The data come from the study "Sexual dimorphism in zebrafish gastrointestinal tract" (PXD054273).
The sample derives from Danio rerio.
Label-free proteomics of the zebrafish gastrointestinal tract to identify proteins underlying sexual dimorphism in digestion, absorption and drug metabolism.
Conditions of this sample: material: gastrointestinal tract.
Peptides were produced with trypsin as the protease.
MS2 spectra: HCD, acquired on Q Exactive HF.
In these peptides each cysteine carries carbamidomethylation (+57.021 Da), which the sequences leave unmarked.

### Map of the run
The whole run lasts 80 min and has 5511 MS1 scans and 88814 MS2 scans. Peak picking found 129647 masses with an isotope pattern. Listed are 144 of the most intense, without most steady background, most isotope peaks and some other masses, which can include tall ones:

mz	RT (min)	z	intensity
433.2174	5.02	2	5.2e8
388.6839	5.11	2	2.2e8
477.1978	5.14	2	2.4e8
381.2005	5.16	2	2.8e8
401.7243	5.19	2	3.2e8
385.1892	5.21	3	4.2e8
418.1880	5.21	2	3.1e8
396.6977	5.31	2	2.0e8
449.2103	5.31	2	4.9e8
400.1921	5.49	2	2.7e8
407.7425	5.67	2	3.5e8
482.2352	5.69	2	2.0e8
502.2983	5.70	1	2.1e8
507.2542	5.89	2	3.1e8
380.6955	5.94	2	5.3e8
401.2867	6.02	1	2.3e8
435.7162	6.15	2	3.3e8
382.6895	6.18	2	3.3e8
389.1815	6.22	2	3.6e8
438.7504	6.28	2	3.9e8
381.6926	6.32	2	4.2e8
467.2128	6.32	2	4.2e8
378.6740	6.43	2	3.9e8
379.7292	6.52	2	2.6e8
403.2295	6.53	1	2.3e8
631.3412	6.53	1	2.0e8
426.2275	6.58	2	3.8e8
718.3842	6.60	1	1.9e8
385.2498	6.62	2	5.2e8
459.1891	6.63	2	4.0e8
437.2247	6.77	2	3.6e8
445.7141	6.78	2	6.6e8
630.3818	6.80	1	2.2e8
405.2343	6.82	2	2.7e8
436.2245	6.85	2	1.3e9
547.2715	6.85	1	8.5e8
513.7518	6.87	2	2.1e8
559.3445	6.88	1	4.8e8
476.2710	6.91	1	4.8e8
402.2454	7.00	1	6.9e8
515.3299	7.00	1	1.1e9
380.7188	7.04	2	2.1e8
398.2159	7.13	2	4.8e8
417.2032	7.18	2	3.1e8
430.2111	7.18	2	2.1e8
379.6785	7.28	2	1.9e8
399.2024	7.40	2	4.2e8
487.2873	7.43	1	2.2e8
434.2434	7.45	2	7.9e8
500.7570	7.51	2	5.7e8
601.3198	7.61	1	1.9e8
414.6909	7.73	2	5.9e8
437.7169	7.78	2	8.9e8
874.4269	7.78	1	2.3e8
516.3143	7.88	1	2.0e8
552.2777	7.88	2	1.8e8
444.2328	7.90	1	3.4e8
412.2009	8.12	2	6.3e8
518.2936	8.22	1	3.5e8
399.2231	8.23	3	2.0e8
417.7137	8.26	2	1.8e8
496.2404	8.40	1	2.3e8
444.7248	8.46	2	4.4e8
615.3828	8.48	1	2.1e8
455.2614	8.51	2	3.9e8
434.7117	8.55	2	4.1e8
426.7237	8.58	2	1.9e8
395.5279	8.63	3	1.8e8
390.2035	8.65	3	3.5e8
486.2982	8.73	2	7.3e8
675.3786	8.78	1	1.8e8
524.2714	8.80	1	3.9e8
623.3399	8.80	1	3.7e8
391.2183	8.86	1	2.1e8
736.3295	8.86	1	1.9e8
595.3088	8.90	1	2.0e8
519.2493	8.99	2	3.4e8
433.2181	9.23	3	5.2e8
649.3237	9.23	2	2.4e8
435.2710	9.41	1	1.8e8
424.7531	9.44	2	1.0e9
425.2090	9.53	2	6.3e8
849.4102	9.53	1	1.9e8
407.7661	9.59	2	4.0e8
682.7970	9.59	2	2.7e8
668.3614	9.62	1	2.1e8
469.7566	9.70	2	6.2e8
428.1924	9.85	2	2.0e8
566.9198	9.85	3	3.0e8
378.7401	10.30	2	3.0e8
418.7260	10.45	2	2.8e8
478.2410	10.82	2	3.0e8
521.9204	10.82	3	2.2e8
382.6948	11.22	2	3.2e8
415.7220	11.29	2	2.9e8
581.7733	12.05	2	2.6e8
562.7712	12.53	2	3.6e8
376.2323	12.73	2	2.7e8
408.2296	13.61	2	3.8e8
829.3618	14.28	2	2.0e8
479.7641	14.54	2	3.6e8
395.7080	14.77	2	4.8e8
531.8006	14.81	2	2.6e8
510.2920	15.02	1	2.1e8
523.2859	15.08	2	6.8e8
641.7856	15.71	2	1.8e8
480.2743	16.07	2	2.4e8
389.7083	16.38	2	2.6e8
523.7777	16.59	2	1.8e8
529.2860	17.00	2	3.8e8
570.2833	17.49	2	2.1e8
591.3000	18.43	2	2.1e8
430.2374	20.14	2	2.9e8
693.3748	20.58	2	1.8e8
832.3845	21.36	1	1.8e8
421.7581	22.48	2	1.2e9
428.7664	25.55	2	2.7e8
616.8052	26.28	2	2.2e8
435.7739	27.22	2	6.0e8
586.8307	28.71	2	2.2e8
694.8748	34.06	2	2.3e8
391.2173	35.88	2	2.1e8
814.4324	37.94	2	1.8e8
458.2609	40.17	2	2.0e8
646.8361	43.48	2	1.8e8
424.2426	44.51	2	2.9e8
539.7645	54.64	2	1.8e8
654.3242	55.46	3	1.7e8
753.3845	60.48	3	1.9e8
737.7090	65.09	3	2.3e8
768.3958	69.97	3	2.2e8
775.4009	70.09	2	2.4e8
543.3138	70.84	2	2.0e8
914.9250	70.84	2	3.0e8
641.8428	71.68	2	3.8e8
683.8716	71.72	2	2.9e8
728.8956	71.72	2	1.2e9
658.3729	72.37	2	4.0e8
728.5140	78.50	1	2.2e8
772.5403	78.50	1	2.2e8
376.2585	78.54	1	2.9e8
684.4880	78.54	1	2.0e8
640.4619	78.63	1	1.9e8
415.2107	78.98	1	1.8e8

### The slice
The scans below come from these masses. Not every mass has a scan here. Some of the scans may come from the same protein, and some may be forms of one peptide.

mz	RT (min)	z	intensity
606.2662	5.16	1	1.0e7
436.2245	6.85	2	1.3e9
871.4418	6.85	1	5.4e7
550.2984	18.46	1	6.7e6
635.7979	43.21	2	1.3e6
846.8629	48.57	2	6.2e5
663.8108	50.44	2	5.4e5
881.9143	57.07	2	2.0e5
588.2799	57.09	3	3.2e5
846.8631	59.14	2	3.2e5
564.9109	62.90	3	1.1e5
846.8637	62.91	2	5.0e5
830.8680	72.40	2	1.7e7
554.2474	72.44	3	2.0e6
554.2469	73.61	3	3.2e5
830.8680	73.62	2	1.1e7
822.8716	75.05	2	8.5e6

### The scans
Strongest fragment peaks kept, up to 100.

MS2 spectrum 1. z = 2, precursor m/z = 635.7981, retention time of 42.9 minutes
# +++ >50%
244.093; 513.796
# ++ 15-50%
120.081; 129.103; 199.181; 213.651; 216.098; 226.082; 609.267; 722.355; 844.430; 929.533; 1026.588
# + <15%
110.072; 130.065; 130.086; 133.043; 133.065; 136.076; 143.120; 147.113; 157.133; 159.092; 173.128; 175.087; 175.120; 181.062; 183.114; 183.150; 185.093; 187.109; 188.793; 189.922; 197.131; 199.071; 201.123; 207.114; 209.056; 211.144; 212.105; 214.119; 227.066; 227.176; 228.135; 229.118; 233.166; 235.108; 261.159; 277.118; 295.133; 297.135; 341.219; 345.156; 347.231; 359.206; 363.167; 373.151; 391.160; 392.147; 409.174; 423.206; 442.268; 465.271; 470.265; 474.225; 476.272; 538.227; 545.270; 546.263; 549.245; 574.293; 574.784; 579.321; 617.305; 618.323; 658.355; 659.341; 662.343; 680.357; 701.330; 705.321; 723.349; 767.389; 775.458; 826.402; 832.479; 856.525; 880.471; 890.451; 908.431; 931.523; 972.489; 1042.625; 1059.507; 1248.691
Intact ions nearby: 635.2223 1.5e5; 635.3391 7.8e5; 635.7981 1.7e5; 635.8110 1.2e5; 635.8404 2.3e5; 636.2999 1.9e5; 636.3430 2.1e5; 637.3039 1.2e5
Rank 1: FSQWIADTM[+15.9949]R, probability 99%
Peaks accounted for:
120.081  Imm-F
159.092  Imm-W
175.120  y1
207.114  a2
235.108  b2
345.156  b3-H2O
359.206  y3-CH4SO
363.167  b3
423.206  y3
538.227  y4
545.270  y5-CH4SO
549.245  b4
609.267  y5
658.355  y6-CH4SO
662.343  b5
705.321  y6-NH3
722.355  y6
844.430  y7-CH4SO
908.431  y7
972.489  y8-CH4SO

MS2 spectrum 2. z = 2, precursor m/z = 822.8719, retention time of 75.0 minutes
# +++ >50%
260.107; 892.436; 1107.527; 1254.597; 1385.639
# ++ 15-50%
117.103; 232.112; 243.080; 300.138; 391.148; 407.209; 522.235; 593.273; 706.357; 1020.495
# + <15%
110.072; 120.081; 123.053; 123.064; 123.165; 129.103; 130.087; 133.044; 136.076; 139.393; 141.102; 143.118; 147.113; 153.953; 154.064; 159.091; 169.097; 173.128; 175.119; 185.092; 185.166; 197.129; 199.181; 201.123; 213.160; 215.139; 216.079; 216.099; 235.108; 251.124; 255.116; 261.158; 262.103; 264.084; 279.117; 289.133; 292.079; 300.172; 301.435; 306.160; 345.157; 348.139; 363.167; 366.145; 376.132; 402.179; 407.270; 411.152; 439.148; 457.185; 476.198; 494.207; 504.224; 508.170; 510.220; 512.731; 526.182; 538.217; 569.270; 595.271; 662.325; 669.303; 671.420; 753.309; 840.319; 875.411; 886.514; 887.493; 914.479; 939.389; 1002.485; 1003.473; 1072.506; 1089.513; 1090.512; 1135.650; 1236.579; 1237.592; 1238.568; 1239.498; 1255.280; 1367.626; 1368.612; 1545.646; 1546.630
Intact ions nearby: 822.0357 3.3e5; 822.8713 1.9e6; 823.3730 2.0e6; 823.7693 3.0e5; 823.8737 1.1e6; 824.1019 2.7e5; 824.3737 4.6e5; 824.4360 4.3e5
Rank 1: VCMFSQWIADTMR, probability 99%
Peaks accounted for:
120.081  Imm-F
133.044  Imm-C(cam)
159.091  Imm-W
175.119  y1
216.099  internal SQ
232.112  a2
235.108  internal FS
251.124  internal MF-CO
260.107  b2
264.084  internal CM-CO
279.117  internal MF
289.133  y2-NH3
292.079  internal CM
300.172  internal WI
306.160  y2
345.157  internal FSQ-H2O
363.167  internal FSQ
391.148  b3
402.179  internal SQW
407.209  y3
439.148  internal CMF
494.207  internal MFSQ
504.224  y4-H2O
510.220  a4
522.235  y4
526.182  internal CMFS
538.217  b4
593.273  y5
706.357  y6
753.309  b6
875.411  y7-NH3
892.436  y7
939.389  b7
1002.485  y8-H2O
1003.473  y8-NH3
1020.495  y8
1089.513  y9-H2O
1090.512  y9-NH3
1107.527  y9
1236.579  y10-H2O
1254.597  y10
1367.626  y11-H2O
1368.612  y11-NH3
1385.639  y11

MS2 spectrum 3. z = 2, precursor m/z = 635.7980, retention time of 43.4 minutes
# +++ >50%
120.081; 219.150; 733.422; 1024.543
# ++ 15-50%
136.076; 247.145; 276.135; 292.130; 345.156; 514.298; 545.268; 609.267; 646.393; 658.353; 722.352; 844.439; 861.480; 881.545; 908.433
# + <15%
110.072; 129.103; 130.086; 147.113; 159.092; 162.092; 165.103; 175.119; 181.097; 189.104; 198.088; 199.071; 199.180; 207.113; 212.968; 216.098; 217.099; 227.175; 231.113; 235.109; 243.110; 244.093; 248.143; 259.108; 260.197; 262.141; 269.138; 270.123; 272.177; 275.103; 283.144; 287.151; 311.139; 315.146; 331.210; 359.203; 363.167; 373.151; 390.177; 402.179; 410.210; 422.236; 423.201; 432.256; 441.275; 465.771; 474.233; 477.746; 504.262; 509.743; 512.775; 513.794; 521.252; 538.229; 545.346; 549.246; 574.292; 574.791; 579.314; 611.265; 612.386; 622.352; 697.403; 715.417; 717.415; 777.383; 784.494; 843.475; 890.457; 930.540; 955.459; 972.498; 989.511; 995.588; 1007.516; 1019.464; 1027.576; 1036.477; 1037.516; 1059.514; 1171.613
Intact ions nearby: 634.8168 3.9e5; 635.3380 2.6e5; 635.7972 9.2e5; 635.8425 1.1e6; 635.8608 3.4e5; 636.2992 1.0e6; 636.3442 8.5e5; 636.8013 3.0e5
The same precursor as scan 1 and at about the same time. Recurring here: that scan's b3, b4, y1, y3, y4, y5, y6 and y7.
Rank 1: FSQWIADTM[+15.9949]R, probability 99%
Peaks accounted for:
120.081  Imm-F
159.092  Imm-W
175.119  y1
207.113  a2
217.099  b2-H2O
235.109  b2
345.156  b3-H2O
359.203  y3-CH4SO
363.167  b3
402.179  internal SQW
423.201  y3
474.233  y4-CH4SO
509.743  y8-H2O^2+
521.252  a4
538.229  y4
545.268  y5-CH4SO
549.246  b4
609.267  y5
658.353  y6-CH4SO
722.352  y6
844.439  y7-CH4SO
908.433  y7
972.498  y8-CH4SO
1019.464  y8-NH3

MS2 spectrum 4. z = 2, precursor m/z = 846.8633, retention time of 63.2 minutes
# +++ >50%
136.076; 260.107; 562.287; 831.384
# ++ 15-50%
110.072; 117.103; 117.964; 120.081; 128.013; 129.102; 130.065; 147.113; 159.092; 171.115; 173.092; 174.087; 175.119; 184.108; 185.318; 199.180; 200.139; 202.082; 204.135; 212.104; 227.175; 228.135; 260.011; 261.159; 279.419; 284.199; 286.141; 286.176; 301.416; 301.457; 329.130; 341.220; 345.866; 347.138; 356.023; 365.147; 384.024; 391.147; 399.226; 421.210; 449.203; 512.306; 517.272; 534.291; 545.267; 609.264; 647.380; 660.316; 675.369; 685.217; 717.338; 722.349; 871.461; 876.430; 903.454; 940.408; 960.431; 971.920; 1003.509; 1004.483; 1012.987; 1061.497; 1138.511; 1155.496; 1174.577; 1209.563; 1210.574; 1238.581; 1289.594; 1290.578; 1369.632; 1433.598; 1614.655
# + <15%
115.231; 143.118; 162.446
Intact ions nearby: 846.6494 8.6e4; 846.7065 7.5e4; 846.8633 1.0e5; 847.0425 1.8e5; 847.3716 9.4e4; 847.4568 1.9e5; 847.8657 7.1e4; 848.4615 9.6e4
Compared with scan 2, the neutral mass is about 47.98 Da heavier. The peaks in common include that scan's b2, b3 and y1. Shifted by that mass: that scan's y7 to 940.408.
Rank 1: VCMFSQW[+31.9898]IADTM[+15.9949]R, probability 90%
Peaks accounted for:
120.081  Imm-F
159.092  Imm-W
175.119  y1
260.107  b2
391.147  b3
545.267  y5-CH4SO
609.264  y5
722.349  y6
940.408  y7
1004.483  y8-CH4SO
1155.496  b9
1238.581  y10-CH4SO

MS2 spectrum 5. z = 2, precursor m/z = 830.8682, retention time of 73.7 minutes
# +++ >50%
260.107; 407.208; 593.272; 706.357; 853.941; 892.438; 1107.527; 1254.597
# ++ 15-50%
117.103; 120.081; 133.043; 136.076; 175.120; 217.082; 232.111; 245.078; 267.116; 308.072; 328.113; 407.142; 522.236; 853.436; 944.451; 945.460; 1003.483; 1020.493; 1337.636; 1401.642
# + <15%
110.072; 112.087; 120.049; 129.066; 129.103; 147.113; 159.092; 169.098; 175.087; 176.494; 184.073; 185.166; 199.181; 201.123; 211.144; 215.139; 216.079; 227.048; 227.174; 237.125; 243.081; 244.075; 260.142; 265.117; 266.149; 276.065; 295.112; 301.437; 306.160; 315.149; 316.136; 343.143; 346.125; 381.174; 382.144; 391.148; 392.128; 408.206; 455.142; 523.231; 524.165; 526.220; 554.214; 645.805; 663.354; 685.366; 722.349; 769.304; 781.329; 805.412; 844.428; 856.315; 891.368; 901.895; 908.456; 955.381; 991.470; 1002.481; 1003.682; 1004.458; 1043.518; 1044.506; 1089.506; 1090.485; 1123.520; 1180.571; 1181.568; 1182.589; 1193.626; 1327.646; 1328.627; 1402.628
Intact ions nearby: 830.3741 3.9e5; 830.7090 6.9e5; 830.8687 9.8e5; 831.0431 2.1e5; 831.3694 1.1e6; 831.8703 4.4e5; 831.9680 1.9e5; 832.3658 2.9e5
Relative to scan 2, the neutral mass is about 15.99 Da heavier. The peaks in common include scan 2's y3, y4, y5, y6, y7, y8, y9 and y10. Moved by the same mass: scan 2's b3 to 407.142, b4 to 554.214, b6 to 769.304, b7 to 955.381, y11 to 1401.642.
Rank 1: VCM[+15.9949]FSQWIADTMR, probability 99%
Peaks accounted for:
112.087  Imm-R-NH3
120.081  Imm-F
133.043  Imm-C(cam)
159.092  Imm-W
175.120  y1
217.082  internal DT
232.111  a2
260.107  b2
267.116  internal M[+15.9949]F-CO
295.112  internal M[+15.9949]F
306.160  y2
308.072  internal CM[+15.9949]
343.143  b3-CH4SO
382.144  internal M[+15.9949]FS
407.142  b3
407.208  y3
455.142  internal CM[+15.9949]F
522.236  y4
526.220  a4
554.214  b4
593.272  y5
706.357  y6
769.304  b6
781.329  y12^2+
892.438  y7
955.381  b7
1002.481  y8-H2O
1020.493  y8
1107.527  y9
1254.597  y10
1337.636  y11-CH4SO
1401.642  y11

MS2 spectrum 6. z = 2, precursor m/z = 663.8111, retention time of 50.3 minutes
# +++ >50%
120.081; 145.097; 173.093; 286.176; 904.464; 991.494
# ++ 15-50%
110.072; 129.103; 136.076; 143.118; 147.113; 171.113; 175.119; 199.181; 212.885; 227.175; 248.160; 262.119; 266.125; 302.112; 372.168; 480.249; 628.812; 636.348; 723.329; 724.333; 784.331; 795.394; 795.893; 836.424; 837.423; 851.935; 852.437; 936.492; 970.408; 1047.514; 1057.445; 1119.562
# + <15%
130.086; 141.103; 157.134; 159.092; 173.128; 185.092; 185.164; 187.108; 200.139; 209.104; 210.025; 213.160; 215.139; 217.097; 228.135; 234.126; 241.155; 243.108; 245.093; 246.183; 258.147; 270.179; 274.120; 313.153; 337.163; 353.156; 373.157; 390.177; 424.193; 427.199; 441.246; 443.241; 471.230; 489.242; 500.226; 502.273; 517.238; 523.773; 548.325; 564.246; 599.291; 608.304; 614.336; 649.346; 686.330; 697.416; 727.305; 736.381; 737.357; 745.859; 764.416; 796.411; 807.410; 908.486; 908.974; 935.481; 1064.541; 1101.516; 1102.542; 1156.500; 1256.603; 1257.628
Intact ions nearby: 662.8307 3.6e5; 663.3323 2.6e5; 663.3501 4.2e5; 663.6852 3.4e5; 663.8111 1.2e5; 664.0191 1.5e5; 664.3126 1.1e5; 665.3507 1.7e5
Rank 1: GIVSWGYGCAEK, probability 90%
Peaks accounted for:
129.103  y1-H2O
130.086  y1-NH3
136.076  Imm-Y
143.118  a2
147.113  y1
159.092  Imm-W
171.113  b2
258.147  y2-H2O
270.179  b3
564.246  y5
727.305  y6
784.331  y7
970.408  y8
1057.445  y9
1156.500  y10

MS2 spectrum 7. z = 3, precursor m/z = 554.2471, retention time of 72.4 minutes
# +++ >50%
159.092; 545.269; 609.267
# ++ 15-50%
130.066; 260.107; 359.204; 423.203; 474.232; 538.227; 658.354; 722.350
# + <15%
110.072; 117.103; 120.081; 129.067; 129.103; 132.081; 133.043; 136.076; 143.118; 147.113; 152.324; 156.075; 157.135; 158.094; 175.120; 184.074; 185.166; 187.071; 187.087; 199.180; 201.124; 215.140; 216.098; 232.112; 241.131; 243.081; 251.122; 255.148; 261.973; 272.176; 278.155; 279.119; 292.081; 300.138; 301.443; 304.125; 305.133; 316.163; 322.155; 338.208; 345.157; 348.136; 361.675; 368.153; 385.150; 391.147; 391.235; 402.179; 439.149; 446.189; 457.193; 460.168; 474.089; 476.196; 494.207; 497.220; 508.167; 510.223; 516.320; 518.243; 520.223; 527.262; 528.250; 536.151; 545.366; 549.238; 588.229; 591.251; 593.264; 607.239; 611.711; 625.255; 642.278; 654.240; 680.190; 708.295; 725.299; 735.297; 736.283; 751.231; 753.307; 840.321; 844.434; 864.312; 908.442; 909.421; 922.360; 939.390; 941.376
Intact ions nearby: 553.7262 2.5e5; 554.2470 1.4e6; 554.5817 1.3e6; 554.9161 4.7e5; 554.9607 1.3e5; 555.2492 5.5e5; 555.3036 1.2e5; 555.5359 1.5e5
Against scan 2, this peptide measures about 15.99 Da heavier. Recurring here: that scan's b2, b3, b6, b7 and y1. Shifted by that mass: that scan's y2 to 322.155, y3 to 423.203, y4 to 538.227, y5 to 609.267, y6 to 722.350.
Rank 1: VCMFSQWIADTM[+15.9949]R, probability 99%
Peaks accounted for:
120.081  Imm-F
133.043  Imm-C(cam)
158.094  y1-NH3
159.092  Imm-W
175.120  y1
187.071  internal AD
216.098  internal SQ
232.112  a2
251.122  internal MF-CO
260.107  b2
279.119  internal MF
292.081  internal CM
305.133  y5^2+
322.155  y2
359.204  y3-CH4SO
361.675  y6^2+
391.147  b3
402.179  internal SQW
423.203  y3
439.149  internal CMF
474.232  y4-CH4SO
494.207  internal MFSQ
520.223  y4-H2O
538.227  y4
545.269  y5-CH4SO
591.251  y5-H2O
607.239  b5-H2O
609.267  y5
625.255  b5
658.354  y6-CH4SO
722.350  y6
735.297  b6-H2O
736.283  b6-NH3
753.307  b6
844.434  y7-CH4SO
908.442  y7
922.360  b7-NH3
939.390  b7

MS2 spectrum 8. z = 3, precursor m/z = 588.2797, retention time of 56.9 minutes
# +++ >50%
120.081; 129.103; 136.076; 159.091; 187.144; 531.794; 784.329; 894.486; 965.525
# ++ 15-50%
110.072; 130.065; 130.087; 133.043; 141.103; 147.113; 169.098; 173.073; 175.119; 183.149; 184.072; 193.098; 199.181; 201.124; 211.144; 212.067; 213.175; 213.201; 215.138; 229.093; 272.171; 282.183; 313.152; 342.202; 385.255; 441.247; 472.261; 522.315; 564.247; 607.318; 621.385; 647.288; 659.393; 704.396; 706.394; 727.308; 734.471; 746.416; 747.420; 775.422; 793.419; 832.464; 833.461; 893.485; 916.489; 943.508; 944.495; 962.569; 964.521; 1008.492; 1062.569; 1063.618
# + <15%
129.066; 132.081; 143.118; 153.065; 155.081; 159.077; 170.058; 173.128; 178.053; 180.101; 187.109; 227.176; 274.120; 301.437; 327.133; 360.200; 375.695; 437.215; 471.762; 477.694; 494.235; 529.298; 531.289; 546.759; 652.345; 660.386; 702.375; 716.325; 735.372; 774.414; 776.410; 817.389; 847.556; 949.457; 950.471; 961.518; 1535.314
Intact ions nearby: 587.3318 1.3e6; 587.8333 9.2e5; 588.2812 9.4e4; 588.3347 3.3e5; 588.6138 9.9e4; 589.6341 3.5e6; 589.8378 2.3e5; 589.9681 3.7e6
Relative to scan 6, the neutral mass is about 436.21 Da heavier. Shared peaks include that scan's y1, y5, y6 and y7. Shifted by that mass: scan 6's b2 to 607.318 (b6 here), b3 to 706.394 (b7 here).
Rank 1: GELHGIVSWGYGCAEK, probability 99%
Peaks accounted for:
110.072  Imm-H
129.103  y1-H2O
130.087  y1-NH3
133.043  Imm-C(cam)
136.076  Imm-Y
147.113  y1
159.077  a2
159.091  Imm-W
437.215  b4
494.235  b5
564.247  y5
607.318  b6
706.394  b7
727.308  y6
784.329  y7
793.419  b8

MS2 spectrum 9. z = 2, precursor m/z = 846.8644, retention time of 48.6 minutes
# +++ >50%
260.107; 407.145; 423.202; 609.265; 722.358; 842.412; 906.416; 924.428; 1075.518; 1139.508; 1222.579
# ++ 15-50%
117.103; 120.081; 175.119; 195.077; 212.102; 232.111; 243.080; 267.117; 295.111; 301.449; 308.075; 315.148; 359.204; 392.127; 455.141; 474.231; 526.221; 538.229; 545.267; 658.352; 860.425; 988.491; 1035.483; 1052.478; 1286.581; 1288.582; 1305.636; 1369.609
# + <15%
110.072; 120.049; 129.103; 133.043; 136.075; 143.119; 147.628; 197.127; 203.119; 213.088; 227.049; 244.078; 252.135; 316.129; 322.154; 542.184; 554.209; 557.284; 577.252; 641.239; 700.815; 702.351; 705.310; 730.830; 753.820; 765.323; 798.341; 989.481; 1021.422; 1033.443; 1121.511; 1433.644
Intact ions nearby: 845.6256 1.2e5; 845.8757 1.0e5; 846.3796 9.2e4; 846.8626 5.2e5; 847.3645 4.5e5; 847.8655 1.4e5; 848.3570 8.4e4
Against scan 5, this peptide measures about 31.99 Da heavier. The peaks in common include scan 5's b2, b3, b4 and y1. Shifted by that mass: scan 5's y7 to 924.428, y8 to 1052.478, y9 to 1139.508, y10 to 1286.581, y11 to 1433.644.
Rank 1: VCM[+15.9949]FSQW[+31.9898]IADTMR, probability 50%; VCM[+15.9949]FSQWIADTM[+31.9898]R, probability 35%
These differ only in where the modification sits.
Peaks accounted for, assuming the first:
120.081  Imm-F
133.043  Imm-C(cam)
175.119  y1
232.111  a2
260.107  b2
407.145  b3
455.141  internal CM[+15.9949]F
554.209  b4
641.239  b5
906.416  y7-H2O
924.428  y7
1052.478  y8
1121.511  y9-H2O
1139.508  y9
1286.581  y10
1433.644  y11

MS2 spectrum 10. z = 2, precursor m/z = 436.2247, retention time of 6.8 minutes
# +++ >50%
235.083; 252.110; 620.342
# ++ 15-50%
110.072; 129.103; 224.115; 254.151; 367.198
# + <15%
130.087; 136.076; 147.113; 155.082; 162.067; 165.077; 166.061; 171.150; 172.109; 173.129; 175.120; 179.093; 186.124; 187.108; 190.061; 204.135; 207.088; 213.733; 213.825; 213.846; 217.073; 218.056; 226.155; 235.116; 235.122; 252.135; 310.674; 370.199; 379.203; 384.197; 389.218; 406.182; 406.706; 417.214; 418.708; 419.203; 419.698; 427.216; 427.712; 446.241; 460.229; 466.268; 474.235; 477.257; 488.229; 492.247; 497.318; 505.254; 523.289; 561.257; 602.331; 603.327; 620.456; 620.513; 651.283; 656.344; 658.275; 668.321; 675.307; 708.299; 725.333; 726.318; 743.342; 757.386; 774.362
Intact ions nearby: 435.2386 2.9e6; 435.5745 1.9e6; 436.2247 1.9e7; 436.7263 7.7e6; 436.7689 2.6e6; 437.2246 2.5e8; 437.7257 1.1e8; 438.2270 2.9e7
Rank 1: NHPGVYGK, probability 99%
Peaks accounted for:
110.072  Imm-H
129.103  y1-H2O
130.087  y1-NH3
136.076  Imm-Y
147.113  y1
155.082  internal PG
186.124  y2-H2O
187.108  y2-NH3
204.135  y2
224.115  a2
235.083  b2-NH3
252.110  b2
254.151  internal PGV
310.674  y6^2+
367.198  y3
379.203  y7^2+
406.182  b4
417.214  internal PGVY
427.216  p-H2O^2+
427.712  p-NH3^2+
466.268  y4
474.235  internal PGVYG
477.257  a5
488.229  b5-NH3
505.254  b5
523.289  y5
620.342  y6
668.321  b6
725.333  b7

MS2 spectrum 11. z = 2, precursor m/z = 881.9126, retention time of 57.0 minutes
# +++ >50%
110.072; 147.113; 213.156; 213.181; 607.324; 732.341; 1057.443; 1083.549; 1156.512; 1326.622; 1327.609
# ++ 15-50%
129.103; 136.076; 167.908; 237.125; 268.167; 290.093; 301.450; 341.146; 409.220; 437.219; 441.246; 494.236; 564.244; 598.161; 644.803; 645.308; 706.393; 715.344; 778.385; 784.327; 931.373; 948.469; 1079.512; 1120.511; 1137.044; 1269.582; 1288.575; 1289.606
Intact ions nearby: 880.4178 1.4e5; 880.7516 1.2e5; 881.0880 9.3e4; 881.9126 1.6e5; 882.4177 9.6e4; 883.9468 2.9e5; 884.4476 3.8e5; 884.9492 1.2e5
Same neutral mass as scan 8, at another charge and at about the same time. Recurring here: that scan's b4, b5, b6, b7, y1, y5 and y7.
Rank 1: GELHGIVSWGYGCAEK, probability 99%
Peaks accounted for:
110.072  Imm-H
129.103  y1-H2O
136.076  Imm-Y
147.113  y1
409.220  a4
437.219  b4
494.236  b5
564.244  y5
607.324  b6
706.393  b7
732.341  y13^2+
784.327  y7
1057.443  y9
1156.512  y10
1269.582  y11
1326.622  y12

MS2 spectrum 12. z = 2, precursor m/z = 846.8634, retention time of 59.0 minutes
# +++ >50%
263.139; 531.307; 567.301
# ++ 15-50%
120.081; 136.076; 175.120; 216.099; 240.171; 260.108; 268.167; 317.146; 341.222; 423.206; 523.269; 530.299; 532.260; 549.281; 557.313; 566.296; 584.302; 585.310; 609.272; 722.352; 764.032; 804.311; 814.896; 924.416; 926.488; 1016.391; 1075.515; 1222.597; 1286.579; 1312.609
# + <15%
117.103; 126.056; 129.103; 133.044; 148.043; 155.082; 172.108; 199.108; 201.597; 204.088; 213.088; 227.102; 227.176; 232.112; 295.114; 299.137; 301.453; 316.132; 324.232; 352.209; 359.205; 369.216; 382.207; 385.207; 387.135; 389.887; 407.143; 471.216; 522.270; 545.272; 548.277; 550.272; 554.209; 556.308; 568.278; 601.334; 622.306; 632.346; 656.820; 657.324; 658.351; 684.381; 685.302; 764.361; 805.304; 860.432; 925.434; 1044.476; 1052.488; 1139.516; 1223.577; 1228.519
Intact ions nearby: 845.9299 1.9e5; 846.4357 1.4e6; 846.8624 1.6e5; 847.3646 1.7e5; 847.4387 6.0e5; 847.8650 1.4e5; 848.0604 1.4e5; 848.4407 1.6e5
Rank 1: VCM[+15.9949]FSQW[+31.9898]IADTMR, probability 25%; VCM[+15.9949]FSQWIADTM[+31.9898]R, probability 15%
These differ only in where the modification sits.
Peaks accounted for, assuming the first:
120.081  Imm-F
133.044  Imm-C(cam)
175.120  y1
232.112  a2
260.108  b2
407.143  b3
554.209  b4
924.416  y7
1052.488  y8
1139.516  y9
1286.579  y10

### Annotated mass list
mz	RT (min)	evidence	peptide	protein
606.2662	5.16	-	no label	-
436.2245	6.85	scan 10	NHPGVYGK	prss59.1
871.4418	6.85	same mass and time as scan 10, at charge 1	NHPGVYGK	prss59.1
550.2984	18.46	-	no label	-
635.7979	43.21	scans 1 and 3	FSQWIADTM[+15.9949]R	prss59.1
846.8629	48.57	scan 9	VCM[+15.9949]FSQW[+31.9898]IADTMR (site uncertain)	prss59.1
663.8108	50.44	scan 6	GIVSWGYGCAEK	prss59.1
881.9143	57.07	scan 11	GELHGIVSWGYGCAEK	prss59.1
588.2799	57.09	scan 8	GELHGIVSWGYGCAEK	prss59.1
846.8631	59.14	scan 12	VCM[+15.9949]FSQW[+31.9898]IADTMR (only a guess)	prss59.1, if the peptide is right
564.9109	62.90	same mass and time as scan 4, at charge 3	VCMFSQW[+31.9898]IADTM[+15.9949]R	prss59.1
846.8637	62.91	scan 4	VCMFSQW[+31.9898]IADTM[+15.9949]R	prss59.1
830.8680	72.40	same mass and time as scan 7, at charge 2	VCMFSQWIADTM[+15.9949]R	prss59.1
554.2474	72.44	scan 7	VCMFSQWIADTM[+15.9949]R	prss59.1
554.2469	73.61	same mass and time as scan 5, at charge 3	VCM[+15.9949]FSQWIADTMR	prss59.1
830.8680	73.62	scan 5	VCM[+15.9949]FSQWIADTMR	prss59.1
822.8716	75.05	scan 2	VCMFSQWIADTMR	prss59.1

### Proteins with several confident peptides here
- Scans 1, 2, 3, 4, 5, 6, 7, 8, 9, 10 and 11: 5 peptides of trypsin (prss59.1, F1R894). These scans cover residues 204-240 of its 242 residues. Scan 12 may belong here too.